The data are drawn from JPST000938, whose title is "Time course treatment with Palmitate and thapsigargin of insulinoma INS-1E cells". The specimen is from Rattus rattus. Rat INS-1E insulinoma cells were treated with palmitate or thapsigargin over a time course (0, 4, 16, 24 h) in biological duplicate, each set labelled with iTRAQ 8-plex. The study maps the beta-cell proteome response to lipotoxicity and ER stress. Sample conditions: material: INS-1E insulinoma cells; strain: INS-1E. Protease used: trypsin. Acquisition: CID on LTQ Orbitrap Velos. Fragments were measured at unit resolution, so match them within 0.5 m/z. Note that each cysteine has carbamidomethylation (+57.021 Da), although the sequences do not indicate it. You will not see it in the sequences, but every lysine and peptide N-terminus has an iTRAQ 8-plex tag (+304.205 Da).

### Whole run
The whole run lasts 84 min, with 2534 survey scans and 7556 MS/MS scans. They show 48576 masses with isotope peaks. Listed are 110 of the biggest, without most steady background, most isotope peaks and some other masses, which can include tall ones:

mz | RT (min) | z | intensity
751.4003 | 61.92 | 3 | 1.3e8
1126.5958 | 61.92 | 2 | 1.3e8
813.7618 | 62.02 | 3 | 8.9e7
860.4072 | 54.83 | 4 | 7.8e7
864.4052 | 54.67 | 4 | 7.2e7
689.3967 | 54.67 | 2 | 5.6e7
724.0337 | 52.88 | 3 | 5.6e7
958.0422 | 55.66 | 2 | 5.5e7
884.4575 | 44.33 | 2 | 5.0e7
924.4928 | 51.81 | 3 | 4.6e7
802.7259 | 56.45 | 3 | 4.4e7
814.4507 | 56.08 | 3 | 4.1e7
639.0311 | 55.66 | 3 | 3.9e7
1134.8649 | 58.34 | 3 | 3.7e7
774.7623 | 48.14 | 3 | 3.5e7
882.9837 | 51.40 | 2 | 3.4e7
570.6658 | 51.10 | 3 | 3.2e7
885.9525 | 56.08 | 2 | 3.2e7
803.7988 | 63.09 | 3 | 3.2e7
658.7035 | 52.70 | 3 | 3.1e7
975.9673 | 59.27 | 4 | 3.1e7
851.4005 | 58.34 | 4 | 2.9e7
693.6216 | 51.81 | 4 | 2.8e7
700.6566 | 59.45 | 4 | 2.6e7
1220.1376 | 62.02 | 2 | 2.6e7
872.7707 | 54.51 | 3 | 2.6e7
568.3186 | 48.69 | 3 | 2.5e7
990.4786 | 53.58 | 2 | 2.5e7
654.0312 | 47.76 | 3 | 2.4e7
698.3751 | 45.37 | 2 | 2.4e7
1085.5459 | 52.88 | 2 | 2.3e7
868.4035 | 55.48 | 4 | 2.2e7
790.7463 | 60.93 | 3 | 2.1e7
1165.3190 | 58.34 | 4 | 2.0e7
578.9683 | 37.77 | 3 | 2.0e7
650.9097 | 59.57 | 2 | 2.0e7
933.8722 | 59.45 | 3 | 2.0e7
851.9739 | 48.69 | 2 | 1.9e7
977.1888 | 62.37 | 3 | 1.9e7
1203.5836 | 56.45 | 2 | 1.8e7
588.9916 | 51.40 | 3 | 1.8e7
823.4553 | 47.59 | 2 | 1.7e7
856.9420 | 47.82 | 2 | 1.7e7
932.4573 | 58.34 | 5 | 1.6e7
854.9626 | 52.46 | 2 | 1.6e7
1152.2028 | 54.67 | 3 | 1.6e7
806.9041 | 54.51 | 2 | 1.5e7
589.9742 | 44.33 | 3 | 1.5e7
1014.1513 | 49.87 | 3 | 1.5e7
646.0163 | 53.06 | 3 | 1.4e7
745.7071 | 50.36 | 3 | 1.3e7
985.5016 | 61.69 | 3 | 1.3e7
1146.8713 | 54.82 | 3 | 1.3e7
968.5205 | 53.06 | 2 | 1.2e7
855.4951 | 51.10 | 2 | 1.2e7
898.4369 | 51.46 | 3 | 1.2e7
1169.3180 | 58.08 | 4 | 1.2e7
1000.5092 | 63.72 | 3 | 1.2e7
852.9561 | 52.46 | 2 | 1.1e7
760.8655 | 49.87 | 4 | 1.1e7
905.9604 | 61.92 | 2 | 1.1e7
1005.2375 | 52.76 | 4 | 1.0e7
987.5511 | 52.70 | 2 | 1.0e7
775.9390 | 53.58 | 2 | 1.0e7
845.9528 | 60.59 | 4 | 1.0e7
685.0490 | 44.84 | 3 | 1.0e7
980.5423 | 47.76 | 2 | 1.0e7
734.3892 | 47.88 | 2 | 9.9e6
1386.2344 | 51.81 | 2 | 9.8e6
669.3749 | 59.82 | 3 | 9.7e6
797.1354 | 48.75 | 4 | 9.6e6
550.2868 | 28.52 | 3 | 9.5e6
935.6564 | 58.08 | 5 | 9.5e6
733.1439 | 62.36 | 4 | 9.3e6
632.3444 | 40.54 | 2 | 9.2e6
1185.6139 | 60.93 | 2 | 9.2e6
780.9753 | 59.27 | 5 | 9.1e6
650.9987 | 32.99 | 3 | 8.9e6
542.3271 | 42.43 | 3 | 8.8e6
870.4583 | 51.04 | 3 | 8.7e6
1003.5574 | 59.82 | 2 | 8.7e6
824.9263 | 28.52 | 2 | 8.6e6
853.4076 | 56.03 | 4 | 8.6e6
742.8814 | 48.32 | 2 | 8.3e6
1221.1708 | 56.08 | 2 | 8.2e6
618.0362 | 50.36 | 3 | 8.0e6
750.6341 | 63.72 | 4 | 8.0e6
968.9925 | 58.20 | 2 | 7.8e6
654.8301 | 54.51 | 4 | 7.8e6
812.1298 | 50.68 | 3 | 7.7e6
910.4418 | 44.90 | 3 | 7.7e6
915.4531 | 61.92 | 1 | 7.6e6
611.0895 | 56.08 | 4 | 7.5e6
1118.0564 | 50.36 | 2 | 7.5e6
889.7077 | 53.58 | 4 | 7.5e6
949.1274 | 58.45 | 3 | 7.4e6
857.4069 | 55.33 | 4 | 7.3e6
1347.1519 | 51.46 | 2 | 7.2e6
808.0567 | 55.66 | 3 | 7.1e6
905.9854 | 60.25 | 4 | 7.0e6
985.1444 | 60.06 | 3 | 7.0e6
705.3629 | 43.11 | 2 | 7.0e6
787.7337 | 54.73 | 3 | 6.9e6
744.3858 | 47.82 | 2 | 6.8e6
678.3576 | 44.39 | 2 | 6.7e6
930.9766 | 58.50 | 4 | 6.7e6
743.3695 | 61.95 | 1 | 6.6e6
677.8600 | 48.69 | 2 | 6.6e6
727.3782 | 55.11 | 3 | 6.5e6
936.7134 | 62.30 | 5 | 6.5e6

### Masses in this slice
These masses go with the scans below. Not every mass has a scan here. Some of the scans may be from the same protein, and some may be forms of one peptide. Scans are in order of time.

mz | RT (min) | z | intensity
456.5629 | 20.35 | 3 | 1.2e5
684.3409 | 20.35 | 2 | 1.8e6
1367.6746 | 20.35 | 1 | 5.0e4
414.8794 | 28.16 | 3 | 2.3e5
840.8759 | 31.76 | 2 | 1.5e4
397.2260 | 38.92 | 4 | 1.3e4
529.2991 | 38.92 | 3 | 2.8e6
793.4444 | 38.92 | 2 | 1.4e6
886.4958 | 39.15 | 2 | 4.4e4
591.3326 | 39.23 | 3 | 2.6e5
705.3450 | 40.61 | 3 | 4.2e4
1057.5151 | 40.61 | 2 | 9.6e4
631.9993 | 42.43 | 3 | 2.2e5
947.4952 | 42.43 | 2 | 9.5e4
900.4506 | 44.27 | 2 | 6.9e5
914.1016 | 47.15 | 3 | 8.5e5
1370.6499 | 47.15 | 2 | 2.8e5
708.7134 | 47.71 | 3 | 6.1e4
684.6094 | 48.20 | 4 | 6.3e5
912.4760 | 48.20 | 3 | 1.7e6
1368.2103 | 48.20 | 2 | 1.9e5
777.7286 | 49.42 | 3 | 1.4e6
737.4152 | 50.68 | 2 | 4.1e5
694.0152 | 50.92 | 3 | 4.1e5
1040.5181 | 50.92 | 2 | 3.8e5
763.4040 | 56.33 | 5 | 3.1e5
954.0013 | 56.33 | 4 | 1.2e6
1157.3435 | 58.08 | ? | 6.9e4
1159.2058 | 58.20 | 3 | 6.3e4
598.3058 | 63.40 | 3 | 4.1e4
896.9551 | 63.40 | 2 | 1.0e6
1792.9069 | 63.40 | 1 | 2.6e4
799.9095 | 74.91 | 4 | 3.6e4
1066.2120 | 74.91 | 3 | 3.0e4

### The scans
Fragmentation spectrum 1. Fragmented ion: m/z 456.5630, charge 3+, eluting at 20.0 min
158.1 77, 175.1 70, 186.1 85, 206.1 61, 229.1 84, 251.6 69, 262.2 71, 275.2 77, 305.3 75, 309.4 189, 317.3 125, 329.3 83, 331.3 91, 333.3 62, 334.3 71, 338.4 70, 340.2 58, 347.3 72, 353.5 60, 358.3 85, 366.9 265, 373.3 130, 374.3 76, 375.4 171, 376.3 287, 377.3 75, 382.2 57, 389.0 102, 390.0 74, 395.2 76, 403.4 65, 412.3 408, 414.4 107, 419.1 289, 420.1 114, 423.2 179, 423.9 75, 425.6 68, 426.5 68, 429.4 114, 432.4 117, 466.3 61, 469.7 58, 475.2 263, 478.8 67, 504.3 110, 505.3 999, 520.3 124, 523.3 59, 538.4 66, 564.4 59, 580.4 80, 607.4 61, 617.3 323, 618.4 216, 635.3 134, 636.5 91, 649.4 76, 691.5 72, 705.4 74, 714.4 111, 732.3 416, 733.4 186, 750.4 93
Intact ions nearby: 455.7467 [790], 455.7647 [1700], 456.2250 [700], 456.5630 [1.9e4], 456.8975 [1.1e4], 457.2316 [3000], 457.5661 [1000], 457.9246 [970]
Labelled peaks: y1-NH3 158.1 | y1 175.1 | b4-H2O^2 358.3 | b1 376.3 | b1 13C 377.3 | y3 419.1 | y3 13C 420.1 | y7-H2O^2 423.2 | y7^2 432.4 | b6^2 475.2 | b2 505.3 | y4 520.3 | y5 635.3 | y6 750.4
Assignment: AELDDTPM[+15.9949]R
Match probability: 99%
Close rivals: none
Source protein: Splicing factor proline and glutamine rich (Sfpq, A0ABZ3NND6, Rattus norvegicus)

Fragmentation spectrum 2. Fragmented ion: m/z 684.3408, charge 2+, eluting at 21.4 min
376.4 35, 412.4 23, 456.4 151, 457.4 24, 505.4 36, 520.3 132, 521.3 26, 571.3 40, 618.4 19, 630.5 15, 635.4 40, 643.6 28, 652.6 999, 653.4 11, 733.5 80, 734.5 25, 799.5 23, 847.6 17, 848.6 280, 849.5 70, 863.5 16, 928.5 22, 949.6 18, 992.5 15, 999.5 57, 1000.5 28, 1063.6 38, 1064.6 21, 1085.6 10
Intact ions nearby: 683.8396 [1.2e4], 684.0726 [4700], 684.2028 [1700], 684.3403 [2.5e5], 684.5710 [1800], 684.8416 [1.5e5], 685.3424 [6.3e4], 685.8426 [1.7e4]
Same neutral mass as scan 1, at another charge. Recurring here: that scan's b1, b2, y4 and y5.
Labelled peaks: b1 376.4 | b2 505.4 | y4 520.3 | y4 13C 521.3 | y5 635.4 | b4 733.5 | b4 13C 734.5 | b5 848.6 | b5 13C 849.5 | b6 949.6
Assignment: AELDDTPM[+15.9949]R
Match probability: 99%
Close rivals: none
Source protein: Splicing factor proline and glutamine rich (Sfpq, A0ABZ3NND6, Rattus norvegicus)

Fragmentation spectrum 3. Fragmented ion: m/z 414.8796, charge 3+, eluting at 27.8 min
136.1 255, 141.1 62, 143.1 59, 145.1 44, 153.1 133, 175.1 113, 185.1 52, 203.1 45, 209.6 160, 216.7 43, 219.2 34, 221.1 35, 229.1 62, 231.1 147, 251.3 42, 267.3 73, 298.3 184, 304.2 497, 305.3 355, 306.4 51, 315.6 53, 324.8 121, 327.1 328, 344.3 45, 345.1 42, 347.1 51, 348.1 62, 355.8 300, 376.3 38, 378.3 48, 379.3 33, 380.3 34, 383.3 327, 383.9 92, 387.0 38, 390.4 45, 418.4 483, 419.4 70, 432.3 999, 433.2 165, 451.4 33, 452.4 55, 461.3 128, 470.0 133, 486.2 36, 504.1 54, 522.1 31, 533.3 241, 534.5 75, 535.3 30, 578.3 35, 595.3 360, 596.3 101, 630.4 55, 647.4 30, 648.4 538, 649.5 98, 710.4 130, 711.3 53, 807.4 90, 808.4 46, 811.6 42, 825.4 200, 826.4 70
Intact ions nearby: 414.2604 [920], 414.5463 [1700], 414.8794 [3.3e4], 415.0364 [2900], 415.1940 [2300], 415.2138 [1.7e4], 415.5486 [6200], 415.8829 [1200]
Labelled peaks: imm Y 136.1 | y1 175.1 | b1^2 209.6 | y3^2 216.7 | y4^2 298.3 | y2 304.2 | b3^2 324.8 | y5^2 355.8 | a1 390.4 | b1 418.4 | b1 13C 419.4 | y3 432.3 | y3 13C 433.2 | b5-H2O^2 461.3 | b2 533.3 | b2 13C 534.5 | y4-NH3 578.3 | y4 595.3 | y4 13C 596.3 | b3-H2O 630.4 | b3 648.4 | b3 13C 649.5 | y5 710.4 | y5 13C 711.3 | y6-H2O 807.4 | y6 825.4 | y6 13C 826.4
Assignment: LDDYQER
Match probability: 99%
Close rivals: none
Source protein: Caprin-1 (Caprin1, Q5M9G3, Rattus norvegicus)

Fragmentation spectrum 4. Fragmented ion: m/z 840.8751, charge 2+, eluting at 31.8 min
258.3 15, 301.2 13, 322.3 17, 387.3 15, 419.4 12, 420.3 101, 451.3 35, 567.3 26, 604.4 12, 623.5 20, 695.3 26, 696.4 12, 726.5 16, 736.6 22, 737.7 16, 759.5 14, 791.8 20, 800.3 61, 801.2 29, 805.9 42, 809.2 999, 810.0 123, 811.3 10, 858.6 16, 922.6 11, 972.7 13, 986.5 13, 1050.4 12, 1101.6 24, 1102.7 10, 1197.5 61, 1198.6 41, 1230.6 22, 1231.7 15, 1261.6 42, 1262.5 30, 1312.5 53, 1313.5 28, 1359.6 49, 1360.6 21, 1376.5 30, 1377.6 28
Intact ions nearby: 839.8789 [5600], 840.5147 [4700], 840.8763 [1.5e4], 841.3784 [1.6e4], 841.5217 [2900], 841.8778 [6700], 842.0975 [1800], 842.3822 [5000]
Labelled peaks: y2 322.3 | b1 420.3 | y3 451.3 | b2 567.3 | b3 695.3 | b3 13C 696.4 | b6 1101.6 | b6 13C 1102.7 | b7 1230.6 | b7 13C 1231.7 | y9 1261.6 | y9 13C 1262.5 | b8 1359.6 | b8 13C 1360.6
Assignment: DFQYNEEEM[+15.9949]R
Match probability: 90%
Close rivals: none
Source protein: V-type proton ATPase subunit C 1 (Atp6v1c1, Q5FVI6, Rattus norvegicus)

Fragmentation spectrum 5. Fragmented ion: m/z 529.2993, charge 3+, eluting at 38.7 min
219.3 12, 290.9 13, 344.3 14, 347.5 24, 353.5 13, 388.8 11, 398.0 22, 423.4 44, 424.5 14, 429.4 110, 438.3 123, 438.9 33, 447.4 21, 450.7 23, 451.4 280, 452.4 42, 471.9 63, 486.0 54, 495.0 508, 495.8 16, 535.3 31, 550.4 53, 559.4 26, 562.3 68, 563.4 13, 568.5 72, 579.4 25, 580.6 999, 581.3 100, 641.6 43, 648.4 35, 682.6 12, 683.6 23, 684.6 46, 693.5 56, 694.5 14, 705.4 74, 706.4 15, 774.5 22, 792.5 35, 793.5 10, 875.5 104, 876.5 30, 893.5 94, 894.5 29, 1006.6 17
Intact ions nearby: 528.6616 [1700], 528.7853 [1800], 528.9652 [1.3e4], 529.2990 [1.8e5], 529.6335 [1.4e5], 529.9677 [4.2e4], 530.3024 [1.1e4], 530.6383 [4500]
Labelled peaks: y3^2 347.5 | y4^2 398.0 | b6-H2O^2 438.3 | b6^2 447.4 | y1 451.4 | y1 13C 452.4 | b7-H2O^2 495.0 | b2 535.3 | b8-H2O^2 559.4 | y2-H2O 562.3 | y2-H2O 13C 563.4 | b8^2 568.5 | y2 580.6 | b3 648.4 | y3 693.5 | y3 13C 694.5 | b4 705.4 | b4 13C 706.4 | b5-H2O 774.5 | b5 792.5 | b5 13C 793.5 | b6-H2O 875.5 | b6-H2O 13C 876.5 | b6 893.5 | b6 13C 894.5 | b7 1006.6
Assignment: DDLGSTLEK
Match probability: 99%
Close rivals: none
Source protein: a variant or close relative of Core histone macro-H2A.1 (Macroh2a1, Q02874, Rattus norvegicus)

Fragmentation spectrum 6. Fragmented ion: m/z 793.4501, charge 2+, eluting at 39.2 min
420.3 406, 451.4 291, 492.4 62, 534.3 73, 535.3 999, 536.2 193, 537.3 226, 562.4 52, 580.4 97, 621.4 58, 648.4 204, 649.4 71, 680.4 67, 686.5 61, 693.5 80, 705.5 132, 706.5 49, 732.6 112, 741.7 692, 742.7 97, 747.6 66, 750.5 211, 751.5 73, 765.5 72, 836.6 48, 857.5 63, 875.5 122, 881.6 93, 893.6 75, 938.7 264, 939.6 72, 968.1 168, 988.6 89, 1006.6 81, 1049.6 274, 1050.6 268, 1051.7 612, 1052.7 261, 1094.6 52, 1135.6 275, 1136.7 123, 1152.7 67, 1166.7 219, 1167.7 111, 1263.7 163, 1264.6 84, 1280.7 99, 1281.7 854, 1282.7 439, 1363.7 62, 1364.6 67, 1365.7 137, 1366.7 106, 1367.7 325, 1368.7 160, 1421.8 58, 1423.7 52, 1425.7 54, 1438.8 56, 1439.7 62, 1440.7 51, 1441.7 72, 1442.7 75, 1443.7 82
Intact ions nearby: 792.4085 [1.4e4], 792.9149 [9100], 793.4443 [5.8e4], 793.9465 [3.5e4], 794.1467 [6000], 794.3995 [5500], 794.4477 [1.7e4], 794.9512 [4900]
The same neutral mass as scan 5, in a different charge state. The peaks in common include that scan's b2, b3, b4, b6, b7, y1, y2 and y3.
Labelled peaks: b1 420.3 | y1 451.4 | b2 535.3 | b2 13C 536.2 | y2-H2O 562.4 | y2 580.4 | b3 648.4 | b3 13C 649.4 | y3 693.5 | b4 705.5 | b4 13C 706.5 | b6-H2O 875.5 | y5 881.6 | b6 893.6 | y6 938.7 | y6 13C 939.6 | b7-H2O 988.6 | b7 1006.6 | y7 1051.7 | y7 13C 1052.7 | b8 1135.6 | b8 13C 1136.7 | y8 1166.7 | y8 13C 1167.7
Assignment: DDLGSTLEK
Match probability: 99%
Close rivals: none
Source protein: a variant or close relative of Core histone macro-H2A.1 (Macroh2a1, Q02874, Rattus norvegicus)

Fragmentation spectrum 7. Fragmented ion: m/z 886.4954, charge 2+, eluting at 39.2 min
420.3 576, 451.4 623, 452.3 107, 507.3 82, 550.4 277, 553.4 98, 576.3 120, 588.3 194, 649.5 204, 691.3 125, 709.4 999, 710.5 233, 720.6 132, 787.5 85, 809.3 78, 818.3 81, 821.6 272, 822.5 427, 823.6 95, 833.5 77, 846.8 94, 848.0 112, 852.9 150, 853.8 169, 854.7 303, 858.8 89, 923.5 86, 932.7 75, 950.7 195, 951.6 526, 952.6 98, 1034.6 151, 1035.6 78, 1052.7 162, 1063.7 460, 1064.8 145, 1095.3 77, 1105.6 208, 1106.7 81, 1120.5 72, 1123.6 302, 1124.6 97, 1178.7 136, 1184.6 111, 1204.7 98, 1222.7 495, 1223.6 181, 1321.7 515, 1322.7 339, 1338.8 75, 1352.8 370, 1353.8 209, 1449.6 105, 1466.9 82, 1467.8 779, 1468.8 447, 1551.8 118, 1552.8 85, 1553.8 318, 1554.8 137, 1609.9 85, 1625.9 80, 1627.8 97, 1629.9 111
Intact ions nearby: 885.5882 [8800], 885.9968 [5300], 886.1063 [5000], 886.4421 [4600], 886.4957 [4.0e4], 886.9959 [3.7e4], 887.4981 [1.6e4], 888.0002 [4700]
Labelled peaks: b1 420.3 | y1 451.4 | y1 13C 452.3 | b2 507.3 | y2 550.4 | b3-H2O 576.3 | y3 649.5 | b4-H2O 691.3 | b4 709.4 | b4 13C 710.5 | y4 720.6 | y5 821.6 | b5 822.5 | b5 13C 823.6 | a6 923.5 | y6-H2O 932.7 | y6 950.7 | b6 951.6 | b6 13C 952.6 | b7-H2O 1034.6 | b7 1052.7 | y7 1063.7 | y7 13C 1064.8 | b8-H2O 1105.6 | b8-H2O 13C 1106.7 | b8 1123.6 | b8 13C 1124.6 | y8 1178.7 | b9-H2O 1204.7 | b9 1222.7 | b9 13C 1223.6 | b10 1321.7 | b10 13C 1322.7 | y10 1352.8 | y10 13C 1353.8
Assignment: DSSDIETAVVK
Match probability: 99%
Close rivals: none
Source protein: Histone-lysine N-methyltransferase, H3 lysine-36 specific (Nsd1, A0A8I6AMN8, Rattus norvegicus)

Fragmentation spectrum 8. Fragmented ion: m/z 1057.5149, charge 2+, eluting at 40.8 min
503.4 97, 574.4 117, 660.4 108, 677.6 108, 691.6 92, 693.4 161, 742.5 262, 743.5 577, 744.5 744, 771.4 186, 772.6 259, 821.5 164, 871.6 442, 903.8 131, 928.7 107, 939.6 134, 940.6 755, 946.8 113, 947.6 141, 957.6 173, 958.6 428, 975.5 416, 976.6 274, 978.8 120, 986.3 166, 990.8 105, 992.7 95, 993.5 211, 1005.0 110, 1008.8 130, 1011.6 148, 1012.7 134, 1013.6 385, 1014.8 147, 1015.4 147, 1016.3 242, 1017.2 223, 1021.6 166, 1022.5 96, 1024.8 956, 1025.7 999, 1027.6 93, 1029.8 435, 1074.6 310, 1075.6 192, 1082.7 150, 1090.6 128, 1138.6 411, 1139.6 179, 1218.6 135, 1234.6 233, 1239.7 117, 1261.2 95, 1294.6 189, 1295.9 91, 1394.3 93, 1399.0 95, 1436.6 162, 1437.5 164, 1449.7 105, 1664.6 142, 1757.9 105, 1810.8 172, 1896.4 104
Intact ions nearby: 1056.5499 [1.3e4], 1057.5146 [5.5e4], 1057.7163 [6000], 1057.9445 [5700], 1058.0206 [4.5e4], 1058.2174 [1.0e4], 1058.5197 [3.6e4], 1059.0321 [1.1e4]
Labelled peaks: b3-H2O 574.4 | b4 691.6 | y10 993.5 | b7 1024.8 | y11 1090.6 | b9 1234.6 | b11 1449.7
Assignment: SSIVM[+15.9949]GEPISQSSSNSSP
Match probability: 90%
Close rivals: none
Source protein: Polyribonucleotide nucleotidyltransferase 1, mitochondrial (Pnpt1, G3V6G7, Rattus norvegicus)

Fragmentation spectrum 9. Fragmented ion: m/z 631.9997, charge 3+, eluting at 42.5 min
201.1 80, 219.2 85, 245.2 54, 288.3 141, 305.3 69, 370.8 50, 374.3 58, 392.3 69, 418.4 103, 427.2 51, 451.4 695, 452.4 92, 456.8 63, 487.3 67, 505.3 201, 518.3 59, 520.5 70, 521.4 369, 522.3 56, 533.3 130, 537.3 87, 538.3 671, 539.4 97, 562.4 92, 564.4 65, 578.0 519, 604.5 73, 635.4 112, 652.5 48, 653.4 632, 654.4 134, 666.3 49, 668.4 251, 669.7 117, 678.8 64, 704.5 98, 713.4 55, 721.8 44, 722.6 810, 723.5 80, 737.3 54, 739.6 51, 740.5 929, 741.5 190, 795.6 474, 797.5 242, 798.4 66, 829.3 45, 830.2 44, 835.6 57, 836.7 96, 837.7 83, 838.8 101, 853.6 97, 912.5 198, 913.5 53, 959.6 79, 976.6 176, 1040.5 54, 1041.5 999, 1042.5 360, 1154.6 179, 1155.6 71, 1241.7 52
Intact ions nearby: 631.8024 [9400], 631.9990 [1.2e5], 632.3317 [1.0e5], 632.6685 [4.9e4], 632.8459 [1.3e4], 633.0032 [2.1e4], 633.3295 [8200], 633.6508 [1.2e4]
Labelled peaks: y4^2 370.8 | b1 392.3 | y5-H2O^2 418.4 | y5^2 427.2 | y1 451.4 | y1 13C 452.4 | b5^2 456.8 | b2-H2O 487.3 | b2 505.3 | y2-H2O 520.5 | b6^2 521.4 | y2 538.3 | y2 13C 539.4 | b7^2 578.0 | y3-H2O 635.4 | y3 653.4 | y3 13C 654.4 | b3 668.4 | b9^2 678.8 | b10-H2O^2 713.4 | b10^2 722.6 | y4 740.5 | y4 13C 741.5 | b4 797.5 | b4 13C 798.4 | y5-H2O 835.6 | y5 853.6 | b5 912.5 | b5 13C 913.5 | b6 1041.5 | b6 13C 1042.5 | b7 1154.6 | b7 13C 1155.6 | b8 1241.7
Assignment: SLYEDELSDSK
Match probability: 99%
Close rivals: none
Source protein: Vacuolar protein sorting-associated protein 35 (Vps35, A0A8I6AI89, Rattus norvegicus)

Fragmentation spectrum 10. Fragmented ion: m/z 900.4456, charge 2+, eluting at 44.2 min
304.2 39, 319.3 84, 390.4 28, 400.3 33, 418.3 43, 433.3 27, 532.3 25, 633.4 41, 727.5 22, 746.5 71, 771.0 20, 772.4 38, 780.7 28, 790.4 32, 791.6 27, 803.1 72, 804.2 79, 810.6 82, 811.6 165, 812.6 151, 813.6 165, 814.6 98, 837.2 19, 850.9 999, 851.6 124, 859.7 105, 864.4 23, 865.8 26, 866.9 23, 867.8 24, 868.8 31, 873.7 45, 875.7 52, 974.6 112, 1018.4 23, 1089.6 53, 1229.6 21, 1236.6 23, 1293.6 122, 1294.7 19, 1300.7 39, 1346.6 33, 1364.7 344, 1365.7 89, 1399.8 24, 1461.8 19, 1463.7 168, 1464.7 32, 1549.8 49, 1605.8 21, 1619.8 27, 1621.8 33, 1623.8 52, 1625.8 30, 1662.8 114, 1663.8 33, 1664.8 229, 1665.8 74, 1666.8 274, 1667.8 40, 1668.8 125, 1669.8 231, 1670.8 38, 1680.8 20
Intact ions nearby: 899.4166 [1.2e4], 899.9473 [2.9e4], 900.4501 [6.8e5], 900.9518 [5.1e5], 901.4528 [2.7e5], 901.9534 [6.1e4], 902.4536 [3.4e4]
Labelled peaks: nothing assigned
Assignment: not identified

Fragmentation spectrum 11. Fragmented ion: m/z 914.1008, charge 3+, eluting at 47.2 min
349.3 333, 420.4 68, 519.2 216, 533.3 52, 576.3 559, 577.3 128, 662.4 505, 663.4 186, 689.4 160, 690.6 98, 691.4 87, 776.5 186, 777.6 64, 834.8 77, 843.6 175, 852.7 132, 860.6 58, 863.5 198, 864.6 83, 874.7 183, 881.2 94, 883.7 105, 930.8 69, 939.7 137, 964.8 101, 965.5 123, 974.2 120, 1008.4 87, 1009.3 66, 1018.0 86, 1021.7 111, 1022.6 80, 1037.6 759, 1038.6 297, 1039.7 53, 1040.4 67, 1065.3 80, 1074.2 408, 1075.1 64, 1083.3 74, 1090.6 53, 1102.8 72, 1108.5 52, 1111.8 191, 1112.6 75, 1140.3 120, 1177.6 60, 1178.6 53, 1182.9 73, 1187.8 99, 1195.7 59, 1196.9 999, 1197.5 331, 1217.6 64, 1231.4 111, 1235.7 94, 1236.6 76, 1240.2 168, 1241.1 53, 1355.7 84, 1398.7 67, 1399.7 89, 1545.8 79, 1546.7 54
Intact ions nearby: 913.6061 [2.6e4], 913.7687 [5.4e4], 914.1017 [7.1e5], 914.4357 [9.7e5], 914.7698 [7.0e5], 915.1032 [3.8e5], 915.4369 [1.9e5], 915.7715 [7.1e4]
Labelled peaks: y3 349.3 | b1 420.4 | y5 or b6^2 519.2 | b2 533.3 | y6 576.3 | y6 13C 577.3 | b3 662.4 | b3 13C 663.4 | y7 689.4 | y8 776.5 | y8 13C 777.6 | y17-H2O^2 843.6 | y17^2 852.7 | b12^2 860.6 | y9 863.5 | y9 13C 864.6 | b14^2 939.7 | b15-H2O^2 974.2 | y11 1021.7 | y11 13C 1022.6 | b6 1037.6 | b6 13C 1038.6 | b17-H2O^2 1074.2 | b17^2 1083.3 | y12-H2O 1090.6 | b18-H2O^2 1102.8 | y12 1108.5 | b18^2 1111.8 | b19^2 1140.3 | y13-H2O 1177.6 | b20-H2O^2 1187.8 | y13 1195.7 | b20^2 1196.9 | b8-H2O 1217.6 | b21-H2O^2 1231.4 | b8 1235.7 | b8 13C 1236.6 | b21^2 1240.2 | b9 1398.7 | b10 1545.8 | b10 13C 1546.7
Assignment: DLEPDYPTYM[+15.9949]SSGTSSIGGISSR
Match probability: 99%
Close rivals: none
Source protein: Protein piccolo (Pclo, Q9JKS6, Rattus norvegicus)

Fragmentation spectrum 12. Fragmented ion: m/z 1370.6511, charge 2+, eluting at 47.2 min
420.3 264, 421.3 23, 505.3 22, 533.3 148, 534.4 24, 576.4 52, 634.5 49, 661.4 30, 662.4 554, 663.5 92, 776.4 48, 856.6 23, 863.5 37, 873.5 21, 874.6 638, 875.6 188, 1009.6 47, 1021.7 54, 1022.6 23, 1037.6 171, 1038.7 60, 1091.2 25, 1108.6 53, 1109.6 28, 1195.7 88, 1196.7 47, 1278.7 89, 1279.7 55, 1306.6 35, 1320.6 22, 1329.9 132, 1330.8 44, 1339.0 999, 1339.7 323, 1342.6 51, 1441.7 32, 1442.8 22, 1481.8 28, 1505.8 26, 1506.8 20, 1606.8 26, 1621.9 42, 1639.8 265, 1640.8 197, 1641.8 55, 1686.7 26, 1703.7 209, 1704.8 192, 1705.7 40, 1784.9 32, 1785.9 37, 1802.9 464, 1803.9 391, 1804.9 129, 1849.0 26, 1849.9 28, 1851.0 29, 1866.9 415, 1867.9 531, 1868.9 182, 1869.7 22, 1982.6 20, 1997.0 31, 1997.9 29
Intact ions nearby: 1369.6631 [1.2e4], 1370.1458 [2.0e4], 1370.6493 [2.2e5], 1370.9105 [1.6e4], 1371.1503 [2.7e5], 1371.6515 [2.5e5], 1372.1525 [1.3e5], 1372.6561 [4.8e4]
Same neutral mass as scan 11, in a different charge state and at about the same time. Shared peaks include scan 11's b3, b6, y6, y8, y9, y11, y12 and y13.
Labelled peaks: b1 420.3 | b1 13C 421.3 | a2 505.3 | b2 533.3 | b2 13C 534.4 | y6 576.4 | a3 634.5 | b3 662.4 | b3 13C 663.5 | y8 776.4 | b5-H2O 856.6 | y9 863.5 | b5 874.6 | b5 13C 875.6 | a6 1009.6 | y11 1021.7 | y11 13C 1022.6 | b6 1037.6 | b6 13C 1038.7 | y12 1108.6 | y12 13C 1109.6 | y13 1195.7 | y13 13C 1196.7 | y14 1342.6 | y15 1505.8 | y15 13C 1506.8 | y16 1606.8 | y17-NH3 1686.7 | y17 1703.7 | y17 13C 1704.8 | y18-H2O 1849.0 | y18 1866.9 | y18 13C 1867.9
Assignment: DLEPDYPTYM[+15.9949]SSGTSSIGGISSR
Match probability: 99%
Close rivals: none
Source protein: Protein piccolo (Pclo, Q9JKS6, Rattus norvegicus)

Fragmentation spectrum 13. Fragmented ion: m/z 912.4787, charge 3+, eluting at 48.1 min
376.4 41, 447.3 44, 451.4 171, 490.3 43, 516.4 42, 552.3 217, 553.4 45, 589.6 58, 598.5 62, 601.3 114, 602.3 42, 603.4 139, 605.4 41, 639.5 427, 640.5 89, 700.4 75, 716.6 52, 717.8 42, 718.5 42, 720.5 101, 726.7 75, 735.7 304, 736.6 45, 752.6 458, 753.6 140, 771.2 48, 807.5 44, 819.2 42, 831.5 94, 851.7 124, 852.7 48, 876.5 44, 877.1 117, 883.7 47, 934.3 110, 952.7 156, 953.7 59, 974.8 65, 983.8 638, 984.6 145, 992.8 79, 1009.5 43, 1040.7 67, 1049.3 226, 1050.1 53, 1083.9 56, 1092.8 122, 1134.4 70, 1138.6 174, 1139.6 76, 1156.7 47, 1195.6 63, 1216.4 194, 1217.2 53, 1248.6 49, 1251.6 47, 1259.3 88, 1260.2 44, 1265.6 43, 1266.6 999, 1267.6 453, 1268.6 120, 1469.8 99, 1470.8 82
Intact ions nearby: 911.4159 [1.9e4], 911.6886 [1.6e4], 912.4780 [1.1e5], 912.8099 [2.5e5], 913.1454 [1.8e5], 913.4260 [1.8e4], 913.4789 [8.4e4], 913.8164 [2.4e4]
Labelled peaks: b1 376.4 | b2 447.3 | y1 451.4 | b3-H2O 516.4 | y2 552.3 | y2 13C 553.4 | b4 605.4 | y3 639.5 | y3 13C 640.5 | b5 720.5 | y11^2 735.7 | y4 752.6 | y4 13C 753.6 | y12^2 771.2 | b6 807.5 | b15^2 819.2 | y5 851.7 | y5 13C 852.7 | b16-H2O^2 883.7 | b17-H2O^2 934.3 | y6 952.7 | y6 13C 953.7 | b18-H2O^2 983.8 | b8 1009.5 | b19^2 1049.3 | b20^2 or y19-H2O^2 1092.8 | b9 1138.6 | b9 13C 1139.6 | y8 1156.7 | b10 1195.6 | b11-H2O 1248.6 | b11 1266.6 | b11 13C 1267.6 | y11 1469.8 | y11 13C 1470.8
Assignment: AASADSTTEGAPTDGFTVLSTK
Match probability: 99%
Close rivals: none
Source protein: Core histone macro-H2A.1 (Macroh2a1, Q02874, Rattus norvegicus)

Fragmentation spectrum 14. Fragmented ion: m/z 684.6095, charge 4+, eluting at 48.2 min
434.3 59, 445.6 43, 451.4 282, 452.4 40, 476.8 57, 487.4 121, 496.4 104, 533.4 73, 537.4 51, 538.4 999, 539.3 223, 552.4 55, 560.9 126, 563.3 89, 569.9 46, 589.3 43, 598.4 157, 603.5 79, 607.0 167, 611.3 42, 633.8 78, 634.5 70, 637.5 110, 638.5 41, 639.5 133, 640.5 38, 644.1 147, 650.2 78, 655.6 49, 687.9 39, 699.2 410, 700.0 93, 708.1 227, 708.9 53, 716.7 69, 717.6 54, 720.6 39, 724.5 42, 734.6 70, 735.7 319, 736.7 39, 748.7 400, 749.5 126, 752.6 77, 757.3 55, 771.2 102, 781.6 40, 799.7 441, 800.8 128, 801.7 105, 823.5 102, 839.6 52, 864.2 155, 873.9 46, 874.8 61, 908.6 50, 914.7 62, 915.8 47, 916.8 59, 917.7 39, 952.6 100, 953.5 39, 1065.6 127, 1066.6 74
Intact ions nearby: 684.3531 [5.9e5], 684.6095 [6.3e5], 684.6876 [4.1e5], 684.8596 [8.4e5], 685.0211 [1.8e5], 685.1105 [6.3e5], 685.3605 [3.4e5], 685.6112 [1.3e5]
Same neutral mass as scan 13, in a different charge state and at about the same time. The peaks in common include that scan's b5, y1, y2, y3, y4, y6, y11^2 and y12^2.
Labelled peaks: y1 451.4 | y1 13C 452.4 | y2 552.4 | b10^2 598.4 | y3 639.5 | y3 13C 640.5 | b5 720.6 | y11^2 735.7 | y4 752.6 | y12^2 771.2 | y13^2 799.7 | y14^2 864.2 | b7 908.6 | y15^2 914.7 | y6 952.6 | y6 13C 953.5
Assignment: AASADSTTEGAPTDGFTVLSTK
Match probability: 99%
Close rivals: none
Source protein: Core histone macro-H2A.1 (Macroh2a1, Q02874, Rattus norvegicus)

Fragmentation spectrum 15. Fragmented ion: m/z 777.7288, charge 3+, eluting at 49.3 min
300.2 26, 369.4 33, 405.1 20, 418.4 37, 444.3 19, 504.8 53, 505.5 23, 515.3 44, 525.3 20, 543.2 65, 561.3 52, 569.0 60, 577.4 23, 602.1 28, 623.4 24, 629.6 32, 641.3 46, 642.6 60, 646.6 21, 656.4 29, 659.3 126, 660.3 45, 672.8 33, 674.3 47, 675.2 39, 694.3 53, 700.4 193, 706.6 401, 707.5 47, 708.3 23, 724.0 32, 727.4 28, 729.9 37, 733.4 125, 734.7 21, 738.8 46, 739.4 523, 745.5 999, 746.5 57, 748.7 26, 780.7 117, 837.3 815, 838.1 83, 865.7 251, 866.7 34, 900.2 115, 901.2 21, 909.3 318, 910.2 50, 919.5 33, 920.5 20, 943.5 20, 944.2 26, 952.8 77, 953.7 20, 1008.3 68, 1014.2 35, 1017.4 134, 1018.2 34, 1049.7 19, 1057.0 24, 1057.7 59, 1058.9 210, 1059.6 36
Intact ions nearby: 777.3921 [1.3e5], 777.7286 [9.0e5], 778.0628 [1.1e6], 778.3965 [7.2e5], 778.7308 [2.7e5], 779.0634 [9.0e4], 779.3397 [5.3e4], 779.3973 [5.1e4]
Labelled peaks: y5 602.1 | y6 659.3 | y6 13C 660.3 | b7^2 706.6 | parent-H3PO4^3 745.5 | b8^2 780.7 | b9^2 837.3 | b10^2 865.7 | b11-H2O^2 or b11-NH3^2 900.2 | b3 or b11^2 909.3 | b13^2 1017.4 | b14-H3PO4^2 1058.9
Assignment: KATVQM[+15.9949]EFLGSSET[+79.9663]V
Match probability: 50%
Close rivals: KATVQM[+15.9949]EFLGSS[+79.9663]ETV (35%); KATVQM[+15.9949]EFLGS[+79.9663]SETV (15%)
The peaks do not settle the modification site.
Source protein: Solute carrier family 2, facilitated glucose transporter member 2 (Slc2a2, P12336, Rattus norvegicus)

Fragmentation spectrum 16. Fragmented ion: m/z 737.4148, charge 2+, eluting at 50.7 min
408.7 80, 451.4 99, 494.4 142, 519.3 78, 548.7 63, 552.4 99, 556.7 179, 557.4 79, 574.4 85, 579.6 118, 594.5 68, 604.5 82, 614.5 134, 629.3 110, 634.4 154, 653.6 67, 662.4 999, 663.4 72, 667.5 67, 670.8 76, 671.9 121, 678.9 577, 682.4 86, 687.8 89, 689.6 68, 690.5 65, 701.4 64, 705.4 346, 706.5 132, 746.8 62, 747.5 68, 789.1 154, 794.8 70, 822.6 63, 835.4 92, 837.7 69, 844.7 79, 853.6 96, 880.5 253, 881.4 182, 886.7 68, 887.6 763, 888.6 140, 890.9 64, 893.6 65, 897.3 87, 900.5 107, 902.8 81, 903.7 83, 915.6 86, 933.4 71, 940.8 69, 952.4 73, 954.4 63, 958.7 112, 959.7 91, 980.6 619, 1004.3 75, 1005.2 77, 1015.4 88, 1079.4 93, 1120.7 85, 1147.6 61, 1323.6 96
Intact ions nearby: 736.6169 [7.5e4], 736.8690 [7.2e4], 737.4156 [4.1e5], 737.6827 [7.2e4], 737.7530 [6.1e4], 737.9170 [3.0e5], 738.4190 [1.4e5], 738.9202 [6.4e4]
Labelled peaks: nothing assigned
Assignment: unassigned

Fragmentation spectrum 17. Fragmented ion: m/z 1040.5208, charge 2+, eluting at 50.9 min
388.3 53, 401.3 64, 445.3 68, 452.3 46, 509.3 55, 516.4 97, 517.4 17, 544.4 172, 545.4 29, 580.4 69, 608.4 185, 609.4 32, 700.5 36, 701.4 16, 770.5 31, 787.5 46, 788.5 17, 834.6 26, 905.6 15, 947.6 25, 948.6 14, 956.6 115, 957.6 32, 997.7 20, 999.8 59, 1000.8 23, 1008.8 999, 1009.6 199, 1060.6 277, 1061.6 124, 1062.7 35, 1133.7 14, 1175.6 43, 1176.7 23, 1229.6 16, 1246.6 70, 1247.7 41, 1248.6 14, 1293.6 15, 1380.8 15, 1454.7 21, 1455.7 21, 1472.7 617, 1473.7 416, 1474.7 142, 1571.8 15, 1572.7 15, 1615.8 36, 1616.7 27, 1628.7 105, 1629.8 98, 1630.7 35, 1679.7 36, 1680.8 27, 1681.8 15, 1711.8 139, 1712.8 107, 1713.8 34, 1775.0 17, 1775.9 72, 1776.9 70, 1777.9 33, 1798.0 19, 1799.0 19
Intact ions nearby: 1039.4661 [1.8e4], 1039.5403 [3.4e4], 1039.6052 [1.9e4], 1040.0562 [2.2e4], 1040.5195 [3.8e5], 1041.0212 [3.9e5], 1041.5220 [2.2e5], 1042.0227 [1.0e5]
Labelled peaks: y3 401.3 | b1 452.3 | b2 509.3 | y4 516.4 | y4 13C 517.4 | a3 580.4 | b3 608.4 | b3 13C 609.4 | y6 700.5 | y6 13C 701.4 | y7-NH3 770.5 | y7 787.5 | y7 13C 788.5 | b5 834.6 | y8 947.6 | y8 13C 948.6 | y9 1060.6 | y9 13C 1061.6 | b8 1133.7 | y10 1175.6 | y10 13C 1176.7 | y11-NH3 1229.6 | y11 1246.6 | y11 13C 1247.7 | b9 1293.6 | b10 1380.8 | y13-H2O 1454.7 | y13-NH3 1455.7 | y13 1472.7 | y13 13C 1473.7 | y15 1628.7 | y15 13C 1629.8 | b13 1679.7 | b13 13C 1680.8 | b14-NH3 1775.9 | b14-NH3 13C 1776.9
Assignment: M[+15.9949]GVPEADLCSPSDLLR
Match probability: 99%
Close rivals: none
Source protein: Leucine rich repeats and calponin homology domain containing 4 (Sap25, A0A8I6AJ79, Rattus norvegicus)

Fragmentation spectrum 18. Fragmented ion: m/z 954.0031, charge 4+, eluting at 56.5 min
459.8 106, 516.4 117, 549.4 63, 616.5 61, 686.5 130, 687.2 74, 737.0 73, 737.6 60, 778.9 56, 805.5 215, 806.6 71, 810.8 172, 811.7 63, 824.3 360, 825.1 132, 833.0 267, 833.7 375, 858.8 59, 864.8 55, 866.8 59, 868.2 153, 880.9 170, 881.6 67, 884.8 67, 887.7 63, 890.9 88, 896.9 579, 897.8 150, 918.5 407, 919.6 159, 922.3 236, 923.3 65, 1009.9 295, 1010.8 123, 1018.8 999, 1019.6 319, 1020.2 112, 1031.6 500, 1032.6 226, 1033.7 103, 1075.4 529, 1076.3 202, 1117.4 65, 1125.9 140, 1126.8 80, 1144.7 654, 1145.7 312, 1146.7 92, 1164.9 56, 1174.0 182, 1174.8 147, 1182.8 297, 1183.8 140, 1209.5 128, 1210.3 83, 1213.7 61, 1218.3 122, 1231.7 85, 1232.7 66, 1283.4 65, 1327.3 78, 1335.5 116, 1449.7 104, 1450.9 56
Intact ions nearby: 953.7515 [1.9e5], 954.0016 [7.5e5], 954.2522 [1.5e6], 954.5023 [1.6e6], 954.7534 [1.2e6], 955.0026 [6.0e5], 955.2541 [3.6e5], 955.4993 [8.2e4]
Labelled peaks: b5^2 459.8 | b2 549.4 | y9^2 686.5 | y10^2 737.0 | b4 805.5 | b4 13C 806.6 | y11^2 810.8 | b12^2 833.0 | y4 833.7 | y12^2 868.2 | y21^3 890.9 | y13^2 896.9 | b5 918.5 | b5 13C 919.6 | y15^2 1018.8 | b6 1031.6 | b6 13C 1032.6 | y6 1033.7 | y16^2 1075.4 | y17^2 1125.9 | b7 1144.7 | b7 13C 1145.7 | y18^2 1182.8 | b8-H2O 1213.7 | y19^2 1218.3 | b8 1231.7 | b8 13C 1232.7 | y21^2 1335.5 | b10 1449.7 | b10 13C 1450.9
Assignment: EDQQLLLSM[+15.9949]ANTLEDGDM[+15.9949]TPQLAEIIKR
Match probability: 99%
Close rivals: none
Source protein: Guanine nucleotide-binding protein G(t) subunit alpha-3 (Gnat3, P29348, Rattus norvegicus)

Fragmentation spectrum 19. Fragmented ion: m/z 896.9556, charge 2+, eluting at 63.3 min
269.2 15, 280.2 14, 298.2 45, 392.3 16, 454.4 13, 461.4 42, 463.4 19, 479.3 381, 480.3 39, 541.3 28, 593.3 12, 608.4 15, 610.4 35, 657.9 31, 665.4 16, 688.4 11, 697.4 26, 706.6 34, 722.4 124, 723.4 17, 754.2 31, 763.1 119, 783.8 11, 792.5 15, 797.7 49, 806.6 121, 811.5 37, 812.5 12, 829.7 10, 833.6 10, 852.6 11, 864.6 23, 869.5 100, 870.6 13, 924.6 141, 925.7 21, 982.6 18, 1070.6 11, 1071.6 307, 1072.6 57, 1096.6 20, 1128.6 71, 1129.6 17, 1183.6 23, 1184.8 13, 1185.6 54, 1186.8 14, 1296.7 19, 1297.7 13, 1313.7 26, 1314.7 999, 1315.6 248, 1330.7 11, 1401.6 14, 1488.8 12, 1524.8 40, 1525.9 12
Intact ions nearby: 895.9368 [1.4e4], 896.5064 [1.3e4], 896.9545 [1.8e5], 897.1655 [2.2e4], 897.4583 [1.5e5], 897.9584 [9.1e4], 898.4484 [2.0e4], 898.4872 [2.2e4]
Labelled peaks: y2 269.2 | b1 392.3 | y4-H2O 461.4 | b2 463.4 | y4 479.3 | y4 13C 480.3 | y5 608.4 | b3 610.4 | b4 697.4 | y7 722.4 | y7 13C 723.4 | b5 811.5 | b5 13C 812.5 | y8 869.5 | y8 13C 870.6 | b6 924.6 | b6 13C 925.7 | b7 1071.6 | b7 13C 1072.6 | y10 1096.6 | b8 1128.6 | b8 13C 1129.6 | y11 1183.6 | b9 1185.6 | b9 13C 1186.8 | y12-NH3 1313.7 | b10 1314.7 | b10 13C 1315.6 | b12 1524.8 | b12 13C 1525.9
Assignment: SAFSNLFGGEPLSY
Match probability: 99%
Close rivals: none
Source protein: Transferrin receptor protein 1 (Tfrc, Q99376, Rattus norvegicus)

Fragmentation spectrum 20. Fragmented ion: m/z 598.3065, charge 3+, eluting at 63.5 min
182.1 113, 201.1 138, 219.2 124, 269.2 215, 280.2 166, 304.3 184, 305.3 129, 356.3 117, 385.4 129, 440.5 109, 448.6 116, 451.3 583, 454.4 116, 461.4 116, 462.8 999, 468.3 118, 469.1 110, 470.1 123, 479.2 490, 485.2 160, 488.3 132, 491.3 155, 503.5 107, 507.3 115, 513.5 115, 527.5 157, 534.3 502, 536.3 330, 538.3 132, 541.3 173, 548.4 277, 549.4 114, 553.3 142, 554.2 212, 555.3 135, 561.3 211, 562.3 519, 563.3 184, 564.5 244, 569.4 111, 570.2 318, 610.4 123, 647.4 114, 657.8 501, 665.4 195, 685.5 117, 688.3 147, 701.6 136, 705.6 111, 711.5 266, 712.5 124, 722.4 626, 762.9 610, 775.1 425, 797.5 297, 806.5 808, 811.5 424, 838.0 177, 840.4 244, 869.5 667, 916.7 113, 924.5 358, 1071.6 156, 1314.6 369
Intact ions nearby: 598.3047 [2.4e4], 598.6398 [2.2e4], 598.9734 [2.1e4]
The same neutral mass as scan 19, at another charge and at about the same time. Recurring here: scan 19's b5, b6, b7, b10, y2, y4, y7 and y8.
Labelled peaks: y1 182.1 | y2 269.2 | b6^2 462.8 | y4 479.2 | b7-H2O^2 527.5 | b7^2 536.3 | b3 610.4 | y6-H2O 647.4 | b10^2 657.8 | y6 665.4 | y7 722.4 | b12^2 762.9 | b13-H2O^2 797.5 | b13^2 806.5 | b5 811.5 | y8 869.5 | b6 924.5 | b7 1071.6 | b10 1314.6
Assignment: SAFSNLFGGEPLSY
Match probability: 99%
Close rivals: none
Source protein: Transferrin receptor protein 1 (Tfrc, Q99376, Rattus norvegicus)

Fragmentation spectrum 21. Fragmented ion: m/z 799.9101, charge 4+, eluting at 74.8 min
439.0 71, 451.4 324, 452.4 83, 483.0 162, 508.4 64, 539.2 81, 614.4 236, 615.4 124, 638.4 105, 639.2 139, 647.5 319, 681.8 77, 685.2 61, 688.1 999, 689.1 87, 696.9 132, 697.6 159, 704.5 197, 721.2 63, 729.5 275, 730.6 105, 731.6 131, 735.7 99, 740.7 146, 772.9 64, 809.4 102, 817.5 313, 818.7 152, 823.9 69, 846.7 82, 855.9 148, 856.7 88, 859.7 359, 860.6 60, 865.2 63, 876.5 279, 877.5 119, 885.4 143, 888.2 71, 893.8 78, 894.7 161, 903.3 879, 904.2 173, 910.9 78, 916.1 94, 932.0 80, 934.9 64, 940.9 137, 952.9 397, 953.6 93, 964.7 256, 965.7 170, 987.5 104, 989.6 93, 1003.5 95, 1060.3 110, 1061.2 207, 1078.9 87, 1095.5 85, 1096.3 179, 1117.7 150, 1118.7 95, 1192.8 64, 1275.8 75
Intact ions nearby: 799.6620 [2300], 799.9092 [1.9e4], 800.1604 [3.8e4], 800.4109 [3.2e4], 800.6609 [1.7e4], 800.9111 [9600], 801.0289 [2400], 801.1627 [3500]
Labelled peaks: y4^2 439.0 | y1 451.4 | y1 13C 452.4 | y2 614.4 | y2 13C 615.4 | b9^2 647.5 | b4 704.5 | y3 729.5 | y3 13C 730.6 | b11-H2O^2 731.6 | b11^2 740.7 | b5 817.5 | b5 13C 818.7 | y11^2 859.7 | y4 876.5 | y4 13C 877.5 | y12^2 903.3 | y13^2 952.9 | b6 964.7 | b6 13C 965.7 | y5 989.6 | b8 1192.8 | b9-H2O 1275.8
Assignment: QAAELFLDTVSTFTSYELM[+15.9949]DYK
Match probability: 99%
Close rivals: none
Source protein: 26S proteasome non-ATPase regulatory subunit 6 (Psmd6, Q6PCT9, Rattus norvegicus)

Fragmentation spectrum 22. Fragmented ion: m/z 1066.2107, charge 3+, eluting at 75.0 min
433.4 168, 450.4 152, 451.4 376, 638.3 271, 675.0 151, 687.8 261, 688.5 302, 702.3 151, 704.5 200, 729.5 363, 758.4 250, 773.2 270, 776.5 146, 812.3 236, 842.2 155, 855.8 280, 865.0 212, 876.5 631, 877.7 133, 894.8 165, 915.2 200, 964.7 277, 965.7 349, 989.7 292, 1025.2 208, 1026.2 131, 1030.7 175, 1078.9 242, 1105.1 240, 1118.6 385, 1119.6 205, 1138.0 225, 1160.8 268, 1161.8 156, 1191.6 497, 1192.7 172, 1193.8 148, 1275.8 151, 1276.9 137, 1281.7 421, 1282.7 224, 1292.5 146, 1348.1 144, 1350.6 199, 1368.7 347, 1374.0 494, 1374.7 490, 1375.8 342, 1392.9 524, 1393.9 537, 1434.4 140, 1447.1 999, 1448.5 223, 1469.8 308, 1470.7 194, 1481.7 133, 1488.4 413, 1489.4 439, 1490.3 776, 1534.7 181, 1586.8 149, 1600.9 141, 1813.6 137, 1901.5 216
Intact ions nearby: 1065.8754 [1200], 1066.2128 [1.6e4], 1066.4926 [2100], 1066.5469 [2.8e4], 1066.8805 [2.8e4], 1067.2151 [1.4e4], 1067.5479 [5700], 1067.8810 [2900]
Same neutral mass as scan 21, in a different charge state and at about the same time. The peaks in common include scan 21's b4, b6, y1, y3, y4 and y5.
Labelled peaks: b1 433.4 | y1 451.4 | b4 704.5 | y3 729.5 | y4 876.5 | y4 13C 877.7 | b14^2 915.2 | b6 964.7 | y5 989.7 | y6 1118.6 | y6 13C 1119.6 | b9-H2O 1275.8 | b9-H2O 13C 1276.9 | y7 1281.7 | y7 13C 1282.7 | b20^2 1292.5 | y8-H2O 1350.6 | y8 1368.7 | b21^2 1374.0 | b10 1392.9 | b10 13C 1393.9 | y9 1469.8 | y9 13C 1470.7
Assignment: QAAELFLDTVSTFTSYELM[+15.9949]DYK
Match probability: 99%
Close rivals: none
Source protein: 26S proteasome non-ATPase regulatory subunit 6 (Psmd6, Q6PCT9, Rattus norvegicus)

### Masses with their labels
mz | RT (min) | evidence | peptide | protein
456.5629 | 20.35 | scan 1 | AELDDTPM[+15.9949]R | Sfpq
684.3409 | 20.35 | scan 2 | AELDDTPM[+15.9949]R | Sfpq
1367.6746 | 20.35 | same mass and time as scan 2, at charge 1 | AELDDTPM[+15.9949]R | Sfpq
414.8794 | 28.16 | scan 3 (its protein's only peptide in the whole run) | LDDYQER | Caprin1 (rests on one peptide)
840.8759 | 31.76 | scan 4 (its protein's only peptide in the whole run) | DFQYNEEEM[+15.9949]R | Atp6v1c1 (rests on one peptide)
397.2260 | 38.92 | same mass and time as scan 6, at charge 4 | DDLGSTLEK | a variant or close relative of Macroh2a1
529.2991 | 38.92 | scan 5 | DDLGSTLEK | a variant or close relative of Macroh2a1
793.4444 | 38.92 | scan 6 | DDLGSTLEK | a variant or close relative of Macroh2a1
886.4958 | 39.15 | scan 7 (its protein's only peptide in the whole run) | DSSDIETAVVK | Nsd1 (rests on one peptide)
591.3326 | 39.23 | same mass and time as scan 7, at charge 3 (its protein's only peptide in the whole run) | DSSDIETAVVK | Nsd1 (rests on one peptide)
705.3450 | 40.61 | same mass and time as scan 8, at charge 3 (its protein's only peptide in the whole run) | SSIVM[+15.9949]GEPISQSSSNSSP | Pnpt1 (rests on one peptide)
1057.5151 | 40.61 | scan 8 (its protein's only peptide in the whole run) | SSIVM[+15.9949]GEPISQSSSNSSP | Pnpt1 (rests on one peptide)
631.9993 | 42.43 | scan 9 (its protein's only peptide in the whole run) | SLYEDELSDSK | Vps35 (rests on one peptide)
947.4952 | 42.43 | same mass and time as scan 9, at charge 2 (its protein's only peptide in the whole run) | SLYEDELSDSK | Vps35 (rests on one peptide)
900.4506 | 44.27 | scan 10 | no label | -
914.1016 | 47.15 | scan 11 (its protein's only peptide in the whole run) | DLEPDYPTYM[+15.9949]SSGTSSIGGISSR | Pclo (rests on one peptide)
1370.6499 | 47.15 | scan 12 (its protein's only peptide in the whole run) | DLEPDYPTYM[+15.9949]SSGTSSIGGISSR | Pclo (rests on one peptide)
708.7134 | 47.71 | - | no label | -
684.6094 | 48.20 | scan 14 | AASADSTTEGAPTDGFTVLSTK | Macroh2a1
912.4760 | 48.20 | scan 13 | AASADSTTEGAPTDGFTVLSTK | Macroh2a1
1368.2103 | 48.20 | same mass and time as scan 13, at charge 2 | AASADSTTEGAPTDGFTVLSTK | Macroh2a1
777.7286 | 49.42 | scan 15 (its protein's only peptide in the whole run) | KATVQM[+15.9949]EFLGSSET[+79.9663]V (site uncertain) | Slc2a2 (rests on one peptide)
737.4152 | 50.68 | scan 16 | no label | -
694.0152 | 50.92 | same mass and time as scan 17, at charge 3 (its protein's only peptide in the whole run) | M[+15.9949]GVPEADLCSPSDLLR | Sap25 (rests on one peptide)
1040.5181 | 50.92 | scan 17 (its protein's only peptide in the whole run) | M[+15.9949]GVPEADLCSPSDLLR | Sap25 (rests on one peptide)
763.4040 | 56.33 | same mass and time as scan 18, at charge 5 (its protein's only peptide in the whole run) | EDQQLLLSM[+15.9949]ANTLEDGDM[+15.9949]TPQLAEIIKR | Gnat3 (rests on one peptide)
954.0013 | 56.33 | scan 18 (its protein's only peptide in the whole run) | EDQQLLLSM[+15.9949]ANTLEDGDM[+15.9949]TPQLAEIIKR | Gnat3 (rests on one peptide)
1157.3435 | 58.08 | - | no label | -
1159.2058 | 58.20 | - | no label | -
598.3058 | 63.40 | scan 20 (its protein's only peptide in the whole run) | SAFSNLFGGEPLSY | Tfrc (rests on one peptide)
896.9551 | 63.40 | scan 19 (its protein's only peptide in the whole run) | SAFSNLFGGEPLSY | Tfrc (rests on one peptide)
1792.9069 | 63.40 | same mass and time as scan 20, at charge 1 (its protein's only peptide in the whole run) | SAFSNLFGGEPLSY | Tfrc (rests on one peptide)
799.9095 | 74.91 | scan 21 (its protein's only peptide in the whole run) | QAAELFLDTVSTFTSYELM[+15.9949]DYK | Psmd6 (rests on one peptide)
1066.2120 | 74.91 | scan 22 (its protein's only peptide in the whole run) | QAAELFLDTVSTFTSYELM[+15.9949]DYK | Psmd6 (rests on one peptide)

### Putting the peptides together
- Scans 5, 6, 13 and 14: 2 peptides of Core histone macro-H2A.1 (Macroh2a1, Q02874, Rattus norvegicus) or of its close relatives.